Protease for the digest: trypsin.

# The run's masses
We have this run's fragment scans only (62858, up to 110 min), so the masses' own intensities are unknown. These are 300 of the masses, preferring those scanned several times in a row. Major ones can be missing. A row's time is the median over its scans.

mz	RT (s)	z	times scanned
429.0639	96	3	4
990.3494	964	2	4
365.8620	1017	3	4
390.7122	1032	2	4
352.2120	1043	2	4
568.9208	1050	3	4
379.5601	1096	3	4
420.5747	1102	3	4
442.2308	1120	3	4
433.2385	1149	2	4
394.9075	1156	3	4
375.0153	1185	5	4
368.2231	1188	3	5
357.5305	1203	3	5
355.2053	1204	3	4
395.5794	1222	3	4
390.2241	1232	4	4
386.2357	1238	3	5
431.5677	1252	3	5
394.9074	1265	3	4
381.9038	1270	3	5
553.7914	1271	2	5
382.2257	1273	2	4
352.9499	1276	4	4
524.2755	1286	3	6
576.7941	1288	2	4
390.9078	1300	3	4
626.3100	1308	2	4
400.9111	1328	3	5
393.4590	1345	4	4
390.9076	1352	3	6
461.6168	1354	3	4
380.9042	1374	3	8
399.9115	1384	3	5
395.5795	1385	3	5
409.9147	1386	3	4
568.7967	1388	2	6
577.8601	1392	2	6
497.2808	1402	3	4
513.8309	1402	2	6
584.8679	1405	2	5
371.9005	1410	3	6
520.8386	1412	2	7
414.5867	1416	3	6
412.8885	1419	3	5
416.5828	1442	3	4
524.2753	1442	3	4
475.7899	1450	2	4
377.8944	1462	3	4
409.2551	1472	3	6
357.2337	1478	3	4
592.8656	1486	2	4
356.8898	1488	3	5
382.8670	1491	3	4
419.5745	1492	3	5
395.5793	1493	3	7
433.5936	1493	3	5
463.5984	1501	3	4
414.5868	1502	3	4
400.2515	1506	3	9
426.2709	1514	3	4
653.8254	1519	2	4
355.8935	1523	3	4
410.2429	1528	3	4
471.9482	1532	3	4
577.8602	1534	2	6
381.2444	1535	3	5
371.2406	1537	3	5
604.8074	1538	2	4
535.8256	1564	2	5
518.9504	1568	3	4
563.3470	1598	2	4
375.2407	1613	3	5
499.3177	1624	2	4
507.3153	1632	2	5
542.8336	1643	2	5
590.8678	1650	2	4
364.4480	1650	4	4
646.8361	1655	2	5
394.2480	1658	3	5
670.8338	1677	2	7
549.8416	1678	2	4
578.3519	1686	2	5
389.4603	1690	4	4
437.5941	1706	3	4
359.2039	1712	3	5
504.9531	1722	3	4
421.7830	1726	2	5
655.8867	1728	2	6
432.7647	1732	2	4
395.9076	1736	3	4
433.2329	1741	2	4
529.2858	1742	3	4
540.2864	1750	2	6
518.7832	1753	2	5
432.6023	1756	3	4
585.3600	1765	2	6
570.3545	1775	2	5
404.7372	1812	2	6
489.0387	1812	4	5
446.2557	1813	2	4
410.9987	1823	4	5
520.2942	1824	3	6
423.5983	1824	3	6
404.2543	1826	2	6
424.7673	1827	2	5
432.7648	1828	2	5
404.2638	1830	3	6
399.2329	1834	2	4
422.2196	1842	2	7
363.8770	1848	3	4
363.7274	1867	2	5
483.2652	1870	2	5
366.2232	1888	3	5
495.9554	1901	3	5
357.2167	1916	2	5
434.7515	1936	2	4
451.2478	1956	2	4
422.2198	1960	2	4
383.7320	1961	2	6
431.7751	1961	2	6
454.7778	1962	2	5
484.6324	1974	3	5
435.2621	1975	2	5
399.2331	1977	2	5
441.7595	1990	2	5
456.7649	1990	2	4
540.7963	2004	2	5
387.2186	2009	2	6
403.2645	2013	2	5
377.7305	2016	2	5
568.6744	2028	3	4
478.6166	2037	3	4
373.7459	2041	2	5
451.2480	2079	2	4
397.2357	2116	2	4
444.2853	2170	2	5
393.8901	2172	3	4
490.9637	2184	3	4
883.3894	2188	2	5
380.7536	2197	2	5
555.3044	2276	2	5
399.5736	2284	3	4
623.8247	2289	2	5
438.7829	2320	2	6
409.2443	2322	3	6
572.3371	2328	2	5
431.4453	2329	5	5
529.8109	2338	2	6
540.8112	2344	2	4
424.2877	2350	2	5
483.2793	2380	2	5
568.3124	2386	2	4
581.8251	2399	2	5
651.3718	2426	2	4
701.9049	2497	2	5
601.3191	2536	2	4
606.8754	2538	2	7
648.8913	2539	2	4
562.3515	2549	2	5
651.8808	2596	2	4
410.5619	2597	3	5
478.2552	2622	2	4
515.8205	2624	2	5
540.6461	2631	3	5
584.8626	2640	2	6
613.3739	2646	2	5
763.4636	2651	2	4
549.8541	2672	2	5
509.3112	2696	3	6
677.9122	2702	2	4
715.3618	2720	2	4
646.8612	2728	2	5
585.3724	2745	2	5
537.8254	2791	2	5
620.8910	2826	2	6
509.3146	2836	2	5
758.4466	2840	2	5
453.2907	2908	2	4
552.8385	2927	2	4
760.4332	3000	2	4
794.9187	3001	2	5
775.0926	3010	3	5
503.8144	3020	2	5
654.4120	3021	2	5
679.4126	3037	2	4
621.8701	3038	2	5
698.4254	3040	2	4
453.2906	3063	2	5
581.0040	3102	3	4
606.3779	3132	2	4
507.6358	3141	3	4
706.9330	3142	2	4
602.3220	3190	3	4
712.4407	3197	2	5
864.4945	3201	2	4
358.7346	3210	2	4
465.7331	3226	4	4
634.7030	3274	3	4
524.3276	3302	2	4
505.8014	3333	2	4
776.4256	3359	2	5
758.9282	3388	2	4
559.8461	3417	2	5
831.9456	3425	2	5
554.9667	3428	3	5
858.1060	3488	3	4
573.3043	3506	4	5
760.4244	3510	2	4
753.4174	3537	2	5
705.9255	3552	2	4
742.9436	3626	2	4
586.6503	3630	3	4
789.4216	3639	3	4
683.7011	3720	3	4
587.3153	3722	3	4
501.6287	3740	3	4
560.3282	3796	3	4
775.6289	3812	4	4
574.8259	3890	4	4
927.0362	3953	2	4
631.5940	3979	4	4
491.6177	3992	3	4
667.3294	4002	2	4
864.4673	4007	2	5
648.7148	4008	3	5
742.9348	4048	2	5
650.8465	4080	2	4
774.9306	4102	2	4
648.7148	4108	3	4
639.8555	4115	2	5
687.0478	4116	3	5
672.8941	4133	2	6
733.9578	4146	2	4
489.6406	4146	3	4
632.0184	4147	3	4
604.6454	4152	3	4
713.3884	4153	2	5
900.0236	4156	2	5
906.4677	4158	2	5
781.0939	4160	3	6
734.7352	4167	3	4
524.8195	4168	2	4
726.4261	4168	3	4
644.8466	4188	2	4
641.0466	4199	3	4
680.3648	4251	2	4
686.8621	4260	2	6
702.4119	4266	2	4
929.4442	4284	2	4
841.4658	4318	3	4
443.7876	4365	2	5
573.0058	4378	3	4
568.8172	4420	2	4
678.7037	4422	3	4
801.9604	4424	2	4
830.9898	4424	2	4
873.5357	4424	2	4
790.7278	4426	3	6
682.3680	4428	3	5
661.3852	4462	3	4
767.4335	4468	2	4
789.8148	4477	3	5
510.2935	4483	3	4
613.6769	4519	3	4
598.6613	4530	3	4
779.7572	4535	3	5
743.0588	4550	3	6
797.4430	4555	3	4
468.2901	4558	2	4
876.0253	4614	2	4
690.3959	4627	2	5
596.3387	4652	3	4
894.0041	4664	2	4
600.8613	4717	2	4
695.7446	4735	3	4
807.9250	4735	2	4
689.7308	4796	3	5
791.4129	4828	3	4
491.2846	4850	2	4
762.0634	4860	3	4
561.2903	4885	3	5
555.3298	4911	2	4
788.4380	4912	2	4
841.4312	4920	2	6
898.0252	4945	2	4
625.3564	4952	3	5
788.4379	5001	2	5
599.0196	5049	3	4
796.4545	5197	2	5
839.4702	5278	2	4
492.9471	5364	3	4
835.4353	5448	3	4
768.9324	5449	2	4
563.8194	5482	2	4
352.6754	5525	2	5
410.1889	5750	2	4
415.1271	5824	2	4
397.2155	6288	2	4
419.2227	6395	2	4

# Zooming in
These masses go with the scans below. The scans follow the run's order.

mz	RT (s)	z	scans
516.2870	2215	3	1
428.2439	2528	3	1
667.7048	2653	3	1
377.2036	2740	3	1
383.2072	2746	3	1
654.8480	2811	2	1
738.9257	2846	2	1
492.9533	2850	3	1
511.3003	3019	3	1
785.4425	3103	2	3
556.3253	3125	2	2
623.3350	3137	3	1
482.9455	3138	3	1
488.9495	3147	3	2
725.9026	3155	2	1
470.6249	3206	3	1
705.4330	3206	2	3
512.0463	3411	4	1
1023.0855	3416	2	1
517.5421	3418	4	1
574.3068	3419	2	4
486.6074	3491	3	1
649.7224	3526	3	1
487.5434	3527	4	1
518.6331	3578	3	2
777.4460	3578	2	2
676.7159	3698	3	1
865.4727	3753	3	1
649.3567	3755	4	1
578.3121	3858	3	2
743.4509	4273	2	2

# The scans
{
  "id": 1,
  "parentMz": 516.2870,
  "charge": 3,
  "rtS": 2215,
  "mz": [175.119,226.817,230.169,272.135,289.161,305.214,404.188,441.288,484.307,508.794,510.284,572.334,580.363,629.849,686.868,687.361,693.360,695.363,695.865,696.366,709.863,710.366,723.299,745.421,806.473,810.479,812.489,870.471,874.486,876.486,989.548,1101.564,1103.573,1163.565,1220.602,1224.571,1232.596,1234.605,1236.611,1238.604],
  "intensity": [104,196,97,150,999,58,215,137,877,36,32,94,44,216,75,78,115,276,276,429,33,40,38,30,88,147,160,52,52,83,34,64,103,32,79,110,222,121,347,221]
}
Ions assigned:
y1 175.119
y2 289.161
y3 404.188
y6 723.299
b3^2 441.288
b5^2 572.334
b6^2 629.849
b7^2 686.868
y2-17 272.135
precursor-18^3 510.284
cleaved tag 305.214
ID: [TMTpro]-SK[TMTpro]GFDDNR 0.99

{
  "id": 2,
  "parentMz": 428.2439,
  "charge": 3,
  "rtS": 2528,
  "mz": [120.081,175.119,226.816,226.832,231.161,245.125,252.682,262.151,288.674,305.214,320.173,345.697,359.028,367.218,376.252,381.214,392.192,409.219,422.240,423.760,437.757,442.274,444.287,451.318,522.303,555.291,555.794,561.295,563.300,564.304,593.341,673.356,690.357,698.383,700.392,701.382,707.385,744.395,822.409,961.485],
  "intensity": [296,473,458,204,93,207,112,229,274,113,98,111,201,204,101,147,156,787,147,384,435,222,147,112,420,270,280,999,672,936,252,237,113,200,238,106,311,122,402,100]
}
Ions assigned:
y1 175.119
y2 262.151
y3 409.219
y4 522.303
y5 593.341
y6 707.385
y7 822.409
b1^2 231.161
b2^2 288.674
b3^2 345.697
b4^2 381.214
b5^2 437.757
y2-17 245.125
y3-17 392.192
y6-17 690.357
b3-17 673.356
b4-17 744.395
precursor-18^3 422.240
imm(F) 120.081
cleaved tag 305.214
ID: [TMTpro]-RDNALFSR 0.99

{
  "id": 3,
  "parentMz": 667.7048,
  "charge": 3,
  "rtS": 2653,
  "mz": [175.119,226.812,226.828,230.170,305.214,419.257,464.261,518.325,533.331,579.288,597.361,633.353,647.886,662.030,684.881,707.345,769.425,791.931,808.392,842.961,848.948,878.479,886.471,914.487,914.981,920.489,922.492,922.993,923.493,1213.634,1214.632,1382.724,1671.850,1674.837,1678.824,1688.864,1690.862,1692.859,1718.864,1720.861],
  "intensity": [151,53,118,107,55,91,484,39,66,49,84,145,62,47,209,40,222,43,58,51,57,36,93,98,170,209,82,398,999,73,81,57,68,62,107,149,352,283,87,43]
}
Ions assigned:
y1 175.119
y4 464.261
y5 579.288
y6 707.345
y7 808.392
y9^2 684.881
y11^2 791.931
b1 419.257
b2 518.325
b3 633.353
b4^2 533.331
b5^2 597.361
b6^2 647.886
b8^2 769.425
b9^2 842.961
b10^2 878.479
precursor-17^3 662.030
cleaved tag 305.214
ID: [TMTpro]-NVDK[TMTpro]QTQDFAAR 0.99

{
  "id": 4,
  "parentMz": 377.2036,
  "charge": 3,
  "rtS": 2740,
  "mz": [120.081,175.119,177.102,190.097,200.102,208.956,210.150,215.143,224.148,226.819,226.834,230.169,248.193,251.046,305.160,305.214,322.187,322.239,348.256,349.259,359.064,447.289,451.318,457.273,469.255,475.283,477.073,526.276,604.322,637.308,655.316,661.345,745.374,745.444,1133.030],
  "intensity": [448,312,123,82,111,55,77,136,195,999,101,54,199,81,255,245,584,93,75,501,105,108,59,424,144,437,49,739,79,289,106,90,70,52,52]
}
Ions assigned:
y1 175.119
y2 322.187
y3 469.255
y4 526.276
y5 655.316
b2 475.283
b3 604.322
b4 661.345
y2-17 305.160
y5-18 637.308
b2-18 457.273
a2 447.289
imm(F) 120.081
cleaved tag 305.214
ID: [TMTpro]-T[Dehydrated]SEGFFR 0.50 or [TMTpro]-TS[Dehydrated]EGFFR 0.40
The doubt is over which residue is modified.

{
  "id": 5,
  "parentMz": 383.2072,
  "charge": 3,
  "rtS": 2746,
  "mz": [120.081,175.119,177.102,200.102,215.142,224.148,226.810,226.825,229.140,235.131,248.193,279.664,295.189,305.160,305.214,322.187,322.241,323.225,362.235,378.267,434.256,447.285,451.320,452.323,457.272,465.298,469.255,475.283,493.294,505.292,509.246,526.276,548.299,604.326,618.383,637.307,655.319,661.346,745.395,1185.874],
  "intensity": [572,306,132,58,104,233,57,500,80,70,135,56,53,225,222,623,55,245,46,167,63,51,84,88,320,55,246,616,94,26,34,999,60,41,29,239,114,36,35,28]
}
Ions assigned:
y1 175.119
y2 322.187
y3 469.255
y3^2 235.131
y4 526.276
y5 655.319
b2 493.294
y2-17 305.160
y4-17 509.246
y5-18 637.307
b2-18 475.283
b3-18 604.326
b4-18 661.346
a1 378.267
a2 465.298
imm(F) 120.081
cleaved tag 305.214
ID: [TMTpro]-TSEGFFR 0.98

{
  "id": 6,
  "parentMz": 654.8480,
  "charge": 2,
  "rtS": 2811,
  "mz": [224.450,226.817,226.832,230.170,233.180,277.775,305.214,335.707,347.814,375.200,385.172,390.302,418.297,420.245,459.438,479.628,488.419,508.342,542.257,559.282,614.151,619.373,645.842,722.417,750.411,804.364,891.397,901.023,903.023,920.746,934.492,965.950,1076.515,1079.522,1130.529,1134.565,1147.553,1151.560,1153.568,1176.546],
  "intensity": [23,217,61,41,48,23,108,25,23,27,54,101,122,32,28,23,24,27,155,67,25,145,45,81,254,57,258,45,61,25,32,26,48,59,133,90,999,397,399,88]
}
Ions assigned:
y3 375.200
y5 559.282
y8 804.364
y9 891.397
b1 418.297
b4 619.373
b5 750.411
b7 934.492
b9 1134.565
y5-17 542.257
a1 390.302
a5 722.417
precursor-18^2 645.842
int PSAE 385.172
cleaved tag 305.214
ID: [TMTpro]-LSGGMPSAER 0.99

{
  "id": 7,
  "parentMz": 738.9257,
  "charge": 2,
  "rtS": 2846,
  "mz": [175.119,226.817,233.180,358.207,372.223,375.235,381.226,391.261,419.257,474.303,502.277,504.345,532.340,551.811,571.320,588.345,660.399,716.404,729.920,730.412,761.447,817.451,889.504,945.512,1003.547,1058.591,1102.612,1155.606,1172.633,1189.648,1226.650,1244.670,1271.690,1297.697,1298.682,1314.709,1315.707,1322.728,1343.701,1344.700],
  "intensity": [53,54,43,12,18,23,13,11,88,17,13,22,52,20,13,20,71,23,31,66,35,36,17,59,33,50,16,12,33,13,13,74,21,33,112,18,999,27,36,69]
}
Ions assigned:
y1 175.119
y3 375.235
y4 474.303
y5 588.345
y6 716.404
y7 817.451
y8 945.512
y9 1058.591
b1 419.257
b2 532.340
b3 660.399
b4 761.447
b5 889.504
b6 1003.547
b7 1102.612
b8 1189.648
y3-17 358.207
y5-17 571.320
a1 391.261
a2 504.345
precursor-18^2 729.920
precursor-17^2 730.412
ID: [TMTpro]-NIQTQNVSLR 0.99

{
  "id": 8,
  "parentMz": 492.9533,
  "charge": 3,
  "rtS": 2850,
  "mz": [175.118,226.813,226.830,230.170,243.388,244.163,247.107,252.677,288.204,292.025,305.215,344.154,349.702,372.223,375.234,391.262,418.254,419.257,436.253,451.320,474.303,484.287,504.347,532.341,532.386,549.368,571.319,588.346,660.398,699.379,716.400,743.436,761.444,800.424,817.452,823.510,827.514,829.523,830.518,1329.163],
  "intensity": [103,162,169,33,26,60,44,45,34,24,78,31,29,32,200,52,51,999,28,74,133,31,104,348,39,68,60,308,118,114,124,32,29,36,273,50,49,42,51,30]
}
Same neutral mass as scan 7, in a different charge state and at about the same time. Recurring here: scan 7's b3, b4, y1, y3, y4, y5, y6 and y7.
Ions assigned:
y1 175.118
y2 288.204
y3 375.234
y4 474.303
y5 588.346
y6 716.400
y7 817.452
b1 419.257
b2 532.341
b3 660.398
b4 761.444
y5-17 571.319
y6-17 699.379
y6-18^2 349.702
y7-17 800.424
b4-18 743.436
a1 391.262
a2 504.347
int TQN 344.154
cleaved tag 305.215
ID: [TMTpro]-NIQTQNVSLR 0.99

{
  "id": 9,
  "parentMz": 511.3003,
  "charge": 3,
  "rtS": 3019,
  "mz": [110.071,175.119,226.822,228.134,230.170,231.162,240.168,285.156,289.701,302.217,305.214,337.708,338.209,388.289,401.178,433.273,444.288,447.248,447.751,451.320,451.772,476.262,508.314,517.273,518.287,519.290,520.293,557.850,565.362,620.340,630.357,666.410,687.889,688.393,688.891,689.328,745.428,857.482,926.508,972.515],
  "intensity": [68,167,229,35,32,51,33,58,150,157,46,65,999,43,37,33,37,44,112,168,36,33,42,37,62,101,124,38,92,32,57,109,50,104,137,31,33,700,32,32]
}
Ions assigned:
y1 175.119
y4 517.273
y5 630.357
y8 857.482
y9 972.515
b1^2 231.162
b3^2 338.209
b6^2 451.772
b7^2 508.314
b8^2 557.850
y3-17 401.178
int VQ 228.134
cleaved tag 305.214
ID: [TMTpro]-RVN[Deamidated]GGLLVQDR 0.99

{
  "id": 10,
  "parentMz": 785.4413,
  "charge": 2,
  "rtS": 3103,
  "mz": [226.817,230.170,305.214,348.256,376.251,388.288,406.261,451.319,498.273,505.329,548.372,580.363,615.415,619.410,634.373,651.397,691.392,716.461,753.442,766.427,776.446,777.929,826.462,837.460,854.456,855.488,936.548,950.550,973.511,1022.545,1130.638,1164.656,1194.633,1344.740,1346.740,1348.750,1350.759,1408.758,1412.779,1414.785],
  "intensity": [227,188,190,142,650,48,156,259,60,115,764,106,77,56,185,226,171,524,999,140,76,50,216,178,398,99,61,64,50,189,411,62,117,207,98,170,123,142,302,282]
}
Ions assigned:
y1 451.319
y2 580.363
y3 651.397
y4 766.427
y5 837.460
y6 950.550
y8 1194.633
b1 376.251
y3-17 634.373
y8-64 1130.638
b6-64 855.488
a1 348.256
precursor-64^2 753.442
precursor-18^2 776.446
cleaved tag 305.214
ID: [TMTpro]-APM[Oxidation]IADAEK[TMTpro] 0.99
Probably co-isolated: [TMTpro]-TVEGYPAPK[TMTpro] (2+), giving b2 505.329, y2 548.372, y3 619.410, b4 691.392, y4 716.461, b5 854.456, y6 936.548, b7 1022.545, y8 1164.656

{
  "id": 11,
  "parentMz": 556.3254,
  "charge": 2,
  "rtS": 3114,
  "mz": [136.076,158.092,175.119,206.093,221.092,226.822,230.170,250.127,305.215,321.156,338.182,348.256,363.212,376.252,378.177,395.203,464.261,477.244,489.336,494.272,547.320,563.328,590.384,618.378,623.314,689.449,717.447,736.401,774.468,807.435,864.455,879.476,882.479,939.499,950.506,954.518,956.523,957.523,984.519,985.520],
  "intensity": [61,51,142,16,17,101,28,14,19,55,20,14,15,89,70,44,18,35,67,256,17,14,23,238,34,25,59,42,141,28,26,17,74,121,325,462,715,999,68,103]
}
Ions assigned:
y1 175.119
y2 338.182
y3 395.203
y4 494.272
y5 623.314
y6 736.401
b1 376.252
b2 489.336
b3 618.378
b4 717.447
b5 774.468
y1-17 158.092
y2-17 321.156
y3-17 378.177
y4-17 477.244
a1 348.256
a3 590.384
a4 689.449
precursor-18^2 547.320
imm(Y) 136.076
cleaved tag 305.215
ID: [TMTpro]-ALEVGYR 0.99

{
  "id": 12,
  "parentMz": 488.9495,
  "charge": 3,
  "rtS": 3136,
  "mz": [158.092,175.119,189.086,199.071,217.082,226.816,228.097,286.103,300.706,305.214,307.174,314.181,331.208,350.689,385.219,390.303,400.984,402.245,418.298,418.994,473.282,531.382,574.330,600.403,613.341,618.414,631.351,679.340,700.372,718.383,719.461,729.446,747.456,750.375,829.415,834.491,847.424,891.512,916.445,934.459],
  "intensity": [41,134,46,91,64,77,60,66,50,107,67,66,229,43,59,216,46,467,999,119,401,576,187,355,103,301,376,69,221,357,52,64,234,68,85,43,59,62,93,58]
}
Ions assigned:
y1 175.119
y3 331.208
y4 402.245
y5 473.282
y6 574.330
y7 631.351
y8 718.383
y9 847.424
y10 934.459
b1 418.298
b2 531.382
b3 618.414
b4 747.456
b5 834.491
b6 891.512
y1-17 158.092
y3-17 314.181
y4-17 385.219
y7-18 613.341
y7-18^2 307.174
y8-18 700.372
y8-18^2 350.689
y9-18 829.415
y10-18 916.445
b3-18 600.403
b4-18 729.446
a1 390.303
a4 719.461
int SE-28 189.086
int SE-18 199.071
int SE 217.082
cleaved tag 305.214
ID: [TMTpro]-IISESGTAAGVR 0.99

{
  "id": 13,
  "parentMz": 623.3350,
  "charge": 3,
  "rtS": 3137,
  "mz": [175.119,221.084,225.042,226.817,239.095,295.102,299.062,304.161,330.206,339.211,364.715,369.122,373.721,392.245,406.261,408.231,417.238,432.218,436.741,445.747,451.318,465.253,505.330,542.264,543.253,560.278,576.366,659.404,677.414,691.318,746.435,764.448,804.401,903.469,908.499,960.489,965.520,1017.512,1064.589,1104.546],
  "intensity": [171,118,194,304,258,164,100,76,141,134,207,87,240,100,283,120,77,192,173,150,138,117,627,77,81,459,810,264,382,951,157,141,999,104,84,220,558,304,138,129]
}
Ions assigned:
y1 175.119
y2 304.161
y3 432.218
y4 560.278
y5 691.318
y6 804.401
y7 903.469
y8 960.489
y9 1017.512
y10 1104.546
b1 406.261
b2 505.330
b3 576.366
b4 677.414
b5 764.448
b7 908.499
b8 965.520
b9 1064.589
y4-18 542.264
y4-17 543.253
b4-18 659.404
b5-18 746.435
ID: [TMTpro]-TVATSSGGVLMQQER 0.99

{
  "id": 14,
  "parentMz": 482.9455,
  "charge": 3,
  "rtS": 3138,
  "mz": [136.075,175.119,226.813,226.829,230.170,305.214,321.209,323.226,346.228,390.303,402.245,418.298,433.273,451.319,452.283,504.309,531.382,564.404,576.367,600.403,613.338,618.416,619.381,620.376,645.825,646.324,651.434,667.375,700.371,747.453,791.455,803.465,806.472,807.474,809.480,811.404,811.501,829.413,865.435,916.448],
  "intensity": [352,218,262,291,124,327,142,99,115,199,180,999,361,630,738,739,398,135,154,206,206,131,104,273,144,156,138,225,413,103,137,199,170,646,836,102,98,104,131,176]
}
Against scan 12, the neutral mass is about 18.01 Da lighter. Shared peaks include scan 12's b1, b2, b3, b4, y1 and y4. Shifted by that mass: that scan's y7 to 613.338, y8 to 700.371, y9 to 829.413, y10 to 916.448.
Ions assigned:
y1 175.119
y4 402.245
y7 613.338
y8 700.371
y9 829.413
y10 916.448
b1 418.298
b2 531.382
b3 618.416
b4 747.453
y9-18 811.404
b3-18 600.403
a1 390.303
cleaved tag 305.214
ID: [TMTpro]-IISESGT[Dehydrated]AAGVR 0.75 or [TMTpro]-IISES[Dehydrated]GTAAGVR 0.10
The doubt is over which residue is modified.

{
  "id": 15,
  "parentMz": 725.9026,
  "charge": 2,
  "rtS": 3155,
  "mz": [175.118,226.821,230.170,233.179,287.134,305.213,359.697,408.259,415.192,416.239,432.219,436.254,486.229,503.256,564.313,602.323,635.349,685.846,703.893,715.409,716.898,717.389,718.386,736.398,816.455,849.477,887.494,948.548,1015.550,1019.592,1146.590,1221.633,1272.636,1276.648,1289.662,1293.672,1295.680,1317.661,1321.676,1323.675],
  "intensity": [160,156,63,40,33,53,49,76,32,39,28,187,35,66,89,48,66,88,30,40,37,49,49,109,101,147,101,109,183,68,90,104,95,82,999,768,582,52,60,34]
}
Ions assigned:
y1 175.118
y3 432.219
y4 503.256
y5 602.323
y6 715.409
y7 816.455
y8 887.494
y9 1015.550
b1 436.254
b2 564.313
b3 635.349
b4 736.398
b5 849.477
b6 948.548
b7 1019.592
y2-17 287.134
y3-17 415.192
y4-17 486.229
b4-18 718.386
a1 408.259
precursor-18^2 716.898
precursor-17^2 717.389
cleaved tag 305.213
ID: [TMTpro]-MQATLVAQER 0.99

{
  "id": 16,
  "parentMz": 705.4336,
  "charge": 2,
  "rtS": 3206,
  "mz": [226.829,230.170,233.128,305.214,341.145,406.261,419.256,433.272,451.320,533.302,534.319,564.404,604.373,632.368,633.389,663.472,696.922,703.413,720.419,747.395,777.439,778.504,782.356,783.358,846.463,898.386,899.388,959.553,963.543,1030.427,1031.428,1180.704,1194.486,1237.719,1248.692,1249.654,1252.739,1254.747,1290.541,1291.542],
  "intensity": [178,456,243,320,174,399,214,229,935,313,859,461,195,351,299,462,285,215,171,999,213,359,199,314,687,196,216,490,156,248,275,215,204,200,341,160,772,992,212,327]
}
Ions assigned:
y1 451.320
y2 564.404
y3 663.472
y4 778.504
b1 419.256
b2 533.302
b3 632.368
b4 747.395
b5 846.463
b6 959.553
a3 604.373
precursor-17^2 696.922
cleaved tag 305.214
ID: [TMTpro]-NNVDVIK[TMTpro] 0.99

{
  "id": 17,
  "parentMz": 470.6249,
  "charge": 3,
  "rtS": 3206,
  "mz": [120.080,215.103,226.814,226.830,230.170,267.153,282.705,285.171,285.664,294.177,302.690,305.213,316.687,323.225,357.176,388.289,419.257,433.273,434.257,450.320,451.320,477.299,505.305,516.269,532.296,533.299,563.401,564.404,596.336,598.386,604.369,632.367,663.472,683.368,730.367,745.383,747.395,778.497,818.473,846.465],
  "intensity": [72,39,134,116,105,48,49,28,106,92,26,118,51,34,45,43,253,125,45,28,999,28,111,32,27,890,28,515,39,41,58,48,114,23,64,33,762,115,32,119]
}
Same neutral mass as scan 16, at another charge and at about the same time. The peaks in common include scan 16's b2, b3, b4, b5, y1, y2, y3 and y4.
Ions assigned:
y1 451.320
y2 564.404
y2^2 282.705
y3 663.472
y4 778.497
b1 419.257
b2 533.299
b3 632.367
b4 747.395
b5 846.465
b2-17 516.269
b4-17 730.367
a2 505.305
a3 604.369
a5 818.473
int VD 215.103
cleaved tag 305.213
ID: [TMTpro]-NNVDVIK[TMTpro] 0.99

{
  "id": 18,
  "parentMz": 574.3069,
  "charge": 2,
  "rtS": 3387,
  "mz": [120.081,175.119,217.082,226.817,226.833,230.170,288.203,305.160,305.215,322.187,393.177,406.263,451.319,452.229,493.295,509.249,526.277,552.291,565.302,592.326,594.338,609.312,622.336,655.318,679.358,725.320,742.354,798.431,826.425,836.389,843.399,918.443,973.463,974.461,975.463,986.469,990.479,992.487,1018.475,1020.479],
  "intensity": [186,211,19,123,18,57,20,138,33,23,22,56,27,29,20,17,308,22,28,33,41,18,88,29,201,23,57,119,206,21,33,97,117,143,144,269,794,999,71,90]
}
Same neutral mass as scan 5, in a different charge state, but 11 min later. Shared peaks include scan 5's b2, y1, y2, y4 and y5.
Ions assigned:
y1 175.119
y2 322.187
y4 526.277
y5 655.318
y6 742.354
b1 406.263
b2 493.295
b3 622.336
b4 679.358
b5 826.425
y2-17 305.160
y3-17 452.229
y4-17 509.249
y6-17 725.320
a3 594.338
a5 798.431
precursor-18^2 565.302
imm(F) 120.081
cleaved tag 305.215
ID: [TMTpro]-TSEGFFR 0.99

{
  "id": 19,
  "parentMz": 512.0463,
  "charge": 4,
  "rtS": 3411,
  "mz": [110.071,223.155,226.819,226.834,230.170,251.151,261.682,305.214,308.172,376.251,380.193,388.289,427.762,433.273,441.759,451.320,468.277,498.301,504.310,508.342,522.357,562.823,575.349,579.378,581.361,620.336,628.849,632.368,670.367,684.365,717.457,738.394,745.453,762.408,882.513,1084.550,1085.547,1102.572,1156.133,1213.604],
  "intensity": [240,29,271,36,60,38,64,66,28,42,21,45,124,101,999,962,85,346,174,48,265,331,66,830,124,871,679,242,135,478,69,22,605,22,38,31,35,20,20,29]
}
Ions assigned:
y1 451.320
y2 522.357
y2^2 261.682
y3 579.378
b1 376.251
b2 433.273
b3 504.310
b4 575.349
b5 632.368
b6 745.453
b7 882.513
b7^2 441.759
b8^2 498.301
b9^2 562.823
b10^2 620.336
b11^2 684.365
b13^2 762.408
a6 717.457
int LH-28 223.155
int LH 251.151
int GLH 308.172
int HIE 380.193
imm(H) 110.071
cleaved tag 305.214
ID: [TMTpro]-AGAAGLHIEDQVGAK[TMTpro] 0.99

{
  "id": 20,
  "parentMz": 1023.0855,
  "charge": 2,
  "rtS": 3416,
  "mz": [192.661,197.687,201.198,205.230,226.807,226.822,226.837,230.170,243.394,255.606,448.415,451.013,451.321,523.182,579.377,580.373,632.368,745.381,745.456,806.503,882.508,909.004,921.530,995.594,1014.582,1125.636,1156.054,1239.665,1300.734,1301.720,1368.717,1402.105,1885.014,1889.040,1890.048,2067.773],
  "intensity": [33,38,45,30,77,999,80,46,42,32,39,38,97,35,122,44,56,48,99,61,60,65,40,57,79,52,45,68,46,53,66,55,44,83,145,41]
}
The same neutral mass as scan 19, at another charge and at about the same time. Recurring here: that scan's b5, b6, b7, y1 and y3.
Ions assigned:
y1 451.321
y3 579.377
y5 806.503
y6 921.530
b5 632.368
b6 745.456
b7 882.508
b8 995.594
b10 1239.665
precursor-17^2 1014.582
ID: [TMTpro]-AGAAGLHIEDQVGAK[TMTpro] 0.99

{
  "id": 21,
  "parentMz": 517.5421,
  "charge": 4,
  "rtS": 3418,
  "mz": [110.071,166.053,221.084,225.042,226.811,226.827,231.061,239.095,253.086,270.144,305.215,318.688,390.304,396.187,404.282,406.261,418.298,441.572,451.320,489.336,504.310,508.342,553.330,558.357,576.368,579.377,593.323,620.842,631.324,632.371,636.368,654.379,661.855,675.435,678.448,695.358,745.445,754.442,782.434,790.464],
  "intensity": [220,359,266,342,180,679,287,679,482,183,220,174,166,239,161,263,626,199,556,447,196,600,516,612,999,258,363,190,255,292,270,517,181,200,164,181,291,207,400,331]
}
Relative to scan 20, this peptide measures about 21.98 Da heavier. Shared peaks include that scan's b5, b6, y1 and y3.
Ions assigned:
y1 451.320
y3 579.377
y4 678.448
y8^2 593.323
y9^2 661.855
y9^3 441.572
y12^2 782.434
b3 504.310
b5 632.371
b6 745.445
b10^2 631.324
b11^2 695.358
imm(H) 110.071
cleaved tag 305.215
ID: [TMTpro]-AGAAGLHIEDQVGAK[TMTpro], carrying a sodium ion in place of a proton (+21.982 Da) at an undetermined site 0.90

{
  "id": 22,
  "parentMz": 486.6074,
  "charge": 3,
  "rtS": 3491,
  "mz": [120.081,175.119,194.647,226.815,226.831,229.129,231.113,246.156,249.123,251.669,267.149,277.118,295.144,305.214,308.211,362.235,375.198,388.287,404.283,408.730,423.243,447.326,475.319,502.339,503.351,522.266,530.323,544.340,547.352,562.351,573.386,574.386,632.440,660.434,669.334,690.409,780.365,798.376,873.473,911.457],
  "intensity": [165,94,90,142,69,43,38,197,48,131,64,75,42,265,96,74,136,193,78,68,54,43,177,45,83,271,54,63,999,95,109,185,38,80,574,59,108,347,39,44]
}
Ions assigned:
y1 175.119
y2 246.156
y3 375.198
y4 522.266
y5 669.334
y6 798.376
y7 911.457
b2 547.352
b3 660.434
y2-17 229.129
y6-18 780.365
b2-17 530.323
a3 632.440
int EF-28 249.123
int FF-28 267.149
int EF 277.118
int FF 295.144
imm(F) 120.081
cleaved tag 305.214
ID: K[TMTpro]NIEFFEAR 0.95

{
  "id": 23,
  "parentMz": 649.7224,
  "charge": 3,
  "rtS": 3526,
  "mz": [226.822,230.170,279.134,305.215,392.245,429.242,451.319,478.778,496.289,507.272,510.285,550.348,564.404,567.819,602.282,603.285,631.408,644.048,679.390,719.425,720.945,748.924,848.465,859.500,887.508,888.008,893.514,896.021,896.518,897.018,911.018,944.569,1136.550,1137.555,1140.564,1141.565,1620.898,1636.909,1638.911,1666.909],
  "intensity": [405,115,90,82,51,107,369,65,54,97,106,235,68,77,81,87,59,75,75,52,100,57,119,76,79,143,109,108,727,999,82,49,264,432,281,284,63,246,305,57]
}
Ions assigned:
y1 451.319
y2 564.404
y6^2 550.348
y9^2 720.945
b1 392.245
b2 507.272
b4 719.425
b5 848.465
b10^2 748.924
precursor-17^3 644.048
cleaved tag 305.215
ID: [TMTpro]-SDVIEIREHLK[TMTpro] 0.99

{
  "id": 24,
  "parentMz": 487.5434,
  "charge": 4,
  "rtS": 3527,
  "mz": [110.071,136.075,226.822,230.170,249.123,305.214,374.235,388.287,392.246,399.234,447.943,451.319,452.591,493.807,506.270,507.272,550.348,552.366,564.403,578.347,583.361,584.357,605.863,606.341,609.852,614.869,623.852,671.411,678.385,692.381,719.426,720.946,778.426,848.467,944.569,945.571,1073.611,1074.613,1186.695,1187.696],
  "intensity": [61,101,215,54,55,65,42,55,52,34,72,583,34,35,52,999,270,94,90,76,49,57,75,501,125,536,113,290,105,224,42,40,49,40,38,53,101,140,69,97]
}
Same neutral mass as scan 23, at another charge and at about the same time. The peaks in common include that scan's b1, b2, b4, b5, y1, y2, y6^2 and y9^2.
Ions assigned:
y1 451.319
y2 564.403
y5^2 493.807
y6^2 550.348
y7^2 614.869
y8^2 671.411
y8^3 447.943
y9^2 720.946
b1 392.246
b2 507.272
b3 606.341
b4 719.426
b5 848.467
b8^2 623.852
b9^2 692.381
y7-18^2 605.863
a3 578.347
int EIR 399.234
imm(H) 110.071
cleaved tag 305.214
ID: [TMTpro]-SDVIEIREHLK[TMTpro] 0.99

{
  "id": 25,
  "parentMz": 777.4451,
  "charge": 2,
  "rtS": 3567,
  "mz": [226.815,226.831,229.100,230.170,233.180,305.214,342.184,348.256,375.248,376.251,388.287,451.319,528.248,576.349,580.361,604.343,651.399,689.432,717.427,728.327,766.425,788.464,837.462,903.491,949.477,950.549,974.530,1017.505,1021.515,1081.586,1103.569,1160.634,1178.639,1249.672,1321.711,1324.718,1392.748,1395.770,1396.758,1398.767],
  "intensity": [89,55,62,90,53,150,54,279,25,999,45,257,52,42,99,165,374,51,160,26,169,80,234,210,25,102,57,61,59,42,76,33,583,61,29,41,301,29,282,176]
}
Against scan 10, this peptide measures about 15.99 Da lighter. Shared peaks include that scan's b1, y1, y2, y3, y4, y5 and y6. Moved by the same mass: that scan's y8 to 1178.639.
Ions assigned:
y1 451.319
y2 580.361
y3 651.399
y4 766.425
y5 837.462
y6 950.549
y7 1081.586
y8 1178.639
b1 376.251
b3 604.343
b4 717.427
b5 788.464
b6 903.491
b7 974.530
b8 1103.569
y8-18 1160.634
a1 348.256
a3 576.349
a4 689.432
int PM 229.100
int PMI 342.184
int PMIAD 528.248
cleaved tag 305.214
ID: [TMTpro]-APMIADAEK[TMTpro] 0.99

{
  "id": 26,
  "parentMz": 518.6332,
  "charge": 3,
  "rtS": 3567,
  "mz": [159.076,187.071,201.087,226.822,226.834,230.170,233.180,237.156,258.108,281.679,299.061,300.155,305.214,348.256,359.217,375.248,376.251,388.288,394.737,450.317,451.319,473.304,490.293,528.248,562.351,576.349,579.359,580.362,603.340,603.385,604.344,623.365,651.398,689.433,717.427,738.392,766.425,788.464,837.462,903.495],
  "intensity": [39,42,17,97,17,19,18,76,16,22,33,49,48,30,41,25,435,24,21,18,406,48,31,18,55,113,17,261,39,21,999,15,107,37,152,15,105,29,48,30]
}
The same neutral mass as scan 25, at another charge and at about the same time. The peaks in common include scan 25's b4, b5, b6, y1, y2, y3, y4 and y5.
Ions assigned:
y1 451.319
y2 580.362
y3 651.398
y4 766.425
y5 837.462
b1 376.251
b2 473.304
b3 604.344
b4 717.427
b5 788.464
b6 903.495
y2-18 562.351
y2-18^2 281.679
a1 348.256
a3 576.349
a4 689.433
int AD-28 159.076
int AD 187.071
int AE 201.087
int ADA 258.108
int IAD 300.155
int PMIAD 528.248
cleaved tag 305.214
ID: [TMTpro]-APMIADAEK[TMTpro] 0.99

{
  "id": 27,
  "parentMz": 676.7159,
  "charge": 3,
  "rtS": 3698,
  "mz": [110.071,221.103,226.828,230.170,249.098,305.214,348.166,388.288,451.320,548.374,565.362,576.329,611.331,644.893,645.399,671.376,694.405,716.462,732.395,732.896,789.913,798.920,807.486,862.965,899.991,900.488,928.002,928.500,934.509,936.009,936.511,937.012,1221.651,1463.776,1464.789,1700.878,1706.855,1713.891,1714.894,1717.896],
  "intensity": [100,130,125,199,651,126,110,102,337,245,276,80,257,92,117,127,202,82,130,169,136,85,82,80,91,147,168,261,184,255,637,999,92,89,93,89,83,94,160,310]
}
Ions assigned:
y1 451.320
y2 565.362
y3 694.405
y4 807.486
b8 1221.651
b8^2 611.331
b10 1463.776
b10^2 732.395
cleaved tag 305.214
b10^2 isotope 732.896
b10 isotope 1464.789
ID: [TMTpro]-FGREEALNLENK[TMTpro] 0.90

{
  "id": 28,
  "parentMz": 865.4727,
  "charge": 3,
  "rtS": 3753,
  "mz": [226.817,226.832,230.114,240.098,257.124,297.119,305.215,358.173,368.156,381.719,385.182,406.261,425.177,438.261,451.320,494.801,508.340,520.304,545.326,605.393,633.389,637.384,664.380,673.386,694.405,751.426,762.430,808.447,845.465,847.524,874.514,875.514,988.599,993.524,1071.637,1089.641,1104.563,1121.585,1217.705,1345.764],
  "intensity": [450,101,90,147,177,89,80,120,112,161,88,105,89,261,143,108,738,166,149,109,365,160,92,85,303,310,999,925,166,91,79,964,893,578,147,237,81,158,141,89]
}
Ions assigned:
y1 451.320
y2 508.340
y3 637.384
y4 694.405
y5 751.426
y6 808.447
y8 993.524
y9 1121.585
b1 406.261
b2 520.304
b3 633.389
b4 762.430
b5 875.514
b6 988.599
b7 1089.641
b8 1217.705
b9 1345.764
y9-17 1104.563
b7-18 1071.637
a3 605.393
a5 847.524
int TQ 230.114
int QQ 257.124
int TQQ 358.173
int QQQ 385.182
cleaved tag 305.215
ID: [TMTpro]-TNIELLTQQQQGQGGGEGK[TMTpro] 0.99

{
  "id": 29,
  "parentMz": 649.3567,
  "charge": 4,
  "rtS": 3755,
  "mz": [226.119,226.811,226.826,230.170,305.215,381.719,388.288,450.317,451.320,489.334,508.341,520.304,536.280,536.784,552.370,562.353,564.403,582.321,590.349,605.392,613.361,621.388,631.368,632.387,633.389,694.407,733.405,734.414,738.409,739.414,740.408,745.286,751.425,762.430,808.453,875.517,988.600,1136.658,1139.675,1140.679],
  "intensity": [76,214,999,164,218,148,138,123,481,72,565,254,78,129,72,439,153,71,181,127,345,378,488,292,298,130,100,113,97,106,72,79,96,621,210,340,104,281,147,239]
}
The same neutral mass as scan 28, at another charge and at about the same time. Recurring here: scan 28's b4, b5, b6, y1, y2, y4, y5 and y6.
Ions assigned:
y1 451.320
y2 508.341
y4 694.407
y5 751.425
y6 808.453
b2 520.304
b3 633.389
b4 762.430
b5 875.517
b6 988.600
a3 605.392
cleaved tag 305.215
ID: [TMTpro]-TNIELLTQQQQGQGGGEGK[TMTpro] 0.99

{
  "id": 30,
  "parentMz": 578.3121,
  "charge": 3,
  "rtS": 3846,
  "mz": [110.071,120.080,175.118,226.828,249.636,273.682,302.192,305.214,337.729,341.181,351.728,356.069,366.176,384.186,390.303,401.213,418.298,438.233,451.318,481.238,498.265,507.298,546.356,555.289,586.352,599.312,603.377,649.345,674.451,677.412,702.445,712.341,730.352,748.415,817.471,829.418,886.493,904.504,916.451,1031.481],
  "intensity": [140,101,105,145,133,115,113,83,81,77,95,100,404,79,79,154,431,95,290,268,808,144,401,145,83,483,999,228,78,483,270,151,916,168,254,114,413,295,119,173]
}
Ions assigned:
y1 175.118
y3 401.213
y4 498.265
y4^2 249.636
y5 599.312
y6 730.352
y7 829.418
y8 916.451
y9 1031.481
b1 418.298
b2 546.356
b3 603.377
b4 702.445
b5 817.471
b6 904.504
y3-17 384.186
y4-17 481.238
y6-18 712.341
b3-17 586.352
b6-18 886.493
a1 390.303
a4 674.451
cleaved tag 305.214
ID: [TMTpro]-LQGVDSVMTPPER 0.99

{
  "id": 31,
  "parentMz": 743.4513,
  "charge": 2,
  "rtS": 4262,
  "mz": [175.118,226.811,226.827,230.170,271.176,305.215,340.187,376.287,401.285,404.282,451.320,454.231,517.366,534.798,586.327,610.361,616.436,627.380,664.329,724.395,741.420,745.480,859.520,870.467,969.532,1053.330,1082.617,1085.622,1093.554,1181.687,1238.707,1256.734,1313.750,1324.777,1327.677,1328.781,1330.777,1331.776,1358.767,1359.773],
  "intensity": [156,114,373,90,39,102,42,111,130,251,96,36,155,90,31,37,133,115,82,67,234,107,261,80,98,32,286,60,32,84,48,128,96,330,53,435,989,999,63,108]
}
Ions assigned:
y1 175.118
y3 401.285
y5 627.380
y6 741.420
y7 870.467
y8 969.532
y9 1082.617
b1 404.282
b2 517.366
b3 616.436
b4 745.480
b5 859.520
b7 1085.622
y2-17 271.176
y5-17 610.361
y6-17 724.395
b8-17 1181.687
a1 376.287
int PEL 340.187
int NPEL 454.231
cleaved tag 305.215
ID: [TMTpro]-VLVENPELIR 0.99

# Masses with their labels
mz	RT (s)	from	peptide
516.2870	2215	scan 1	[TMTpro]-SK[TMTpro]GFDDNR
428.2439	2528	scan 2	[TMTpro]-RDNALFSR
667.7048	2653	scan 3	[TMTpro]-NVDK[TMTpro]QTQDFAAR
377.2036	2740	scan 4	[TMTpro]-T[Dehydrated]SEGFFR (site uncertain)
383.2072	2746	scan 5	[TMTpro]-TSEGFFR
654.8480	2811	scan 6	[TMTpro]-LSGGMPSAER
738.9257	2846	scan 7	[TMTpro]-NIQTQNVSLR
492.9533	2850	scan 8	[TMTpro]-NIQTQNVSLR
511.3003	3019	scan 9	[TMTpro]-RVN[Deamidated]GGLLVQDR
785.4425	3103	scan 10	[TMTpro]-APM[Oxidation]IADAEK[TMTpro]
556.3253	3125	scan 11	[TMTpro]-ALEVGYR
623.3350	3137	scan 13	[TMTpro]-TVATSSGGVLMQQER
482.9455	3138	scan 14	[TMTpro]-IISESGT[Dehydrated]AAGVR (site uncertain)
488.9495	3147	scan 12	[TMTpro]-IISESGTAAGVR
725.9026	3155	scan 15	[TMTpro]-MQATLVAQER
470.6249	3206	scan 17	[TMTpro]-NNVDVIK[TMTpro]
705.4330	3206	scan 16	[TMTpro]-NNVDVIK[TMTpro]
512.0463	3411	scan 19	[TMTpro]-AGAAGLHIEDQVGAK[TMTpro]
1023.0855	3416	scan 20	[TMTpro]-AGAAGLHIEDQVGAK[TMTpro]
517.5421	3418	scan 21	[TMTpro]-AGAAGLHIEDQVGAK[TMTpro] with a sodium ion in place of a proton (+21.982 Da); the site is not settled
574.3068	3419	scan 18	[TMTpro]-TSEGFFR
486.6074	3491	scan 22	K[TMTpro]NIEFFEAR
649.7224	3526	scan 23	[TMTpro]-SDVIEIREHLK[TMTpro]
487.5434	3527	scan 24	[TMTpro]-SDVIEIREHLK[TMTpro]
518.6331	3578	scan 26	[TMTpro]-APMIADAEK[TMTpro]
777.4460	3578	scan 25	[TMTpro]-APMIADAEK[TMTpro]
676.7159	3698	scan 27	[TMTpro]-FGREEALNLENK[TMTpro]
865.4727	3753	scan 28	[TMTpro]-TNIELLTQQQQGQGGGEGK[TMTpro]
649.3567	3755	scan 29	[TMTpro]-TNIELLTQQQQGQGGGEGK[TMTpro]
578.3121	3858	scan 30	[TMTpro]-LQGVDSVMTPPER
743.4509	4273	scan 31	[TMTpro]-VLVENPELIR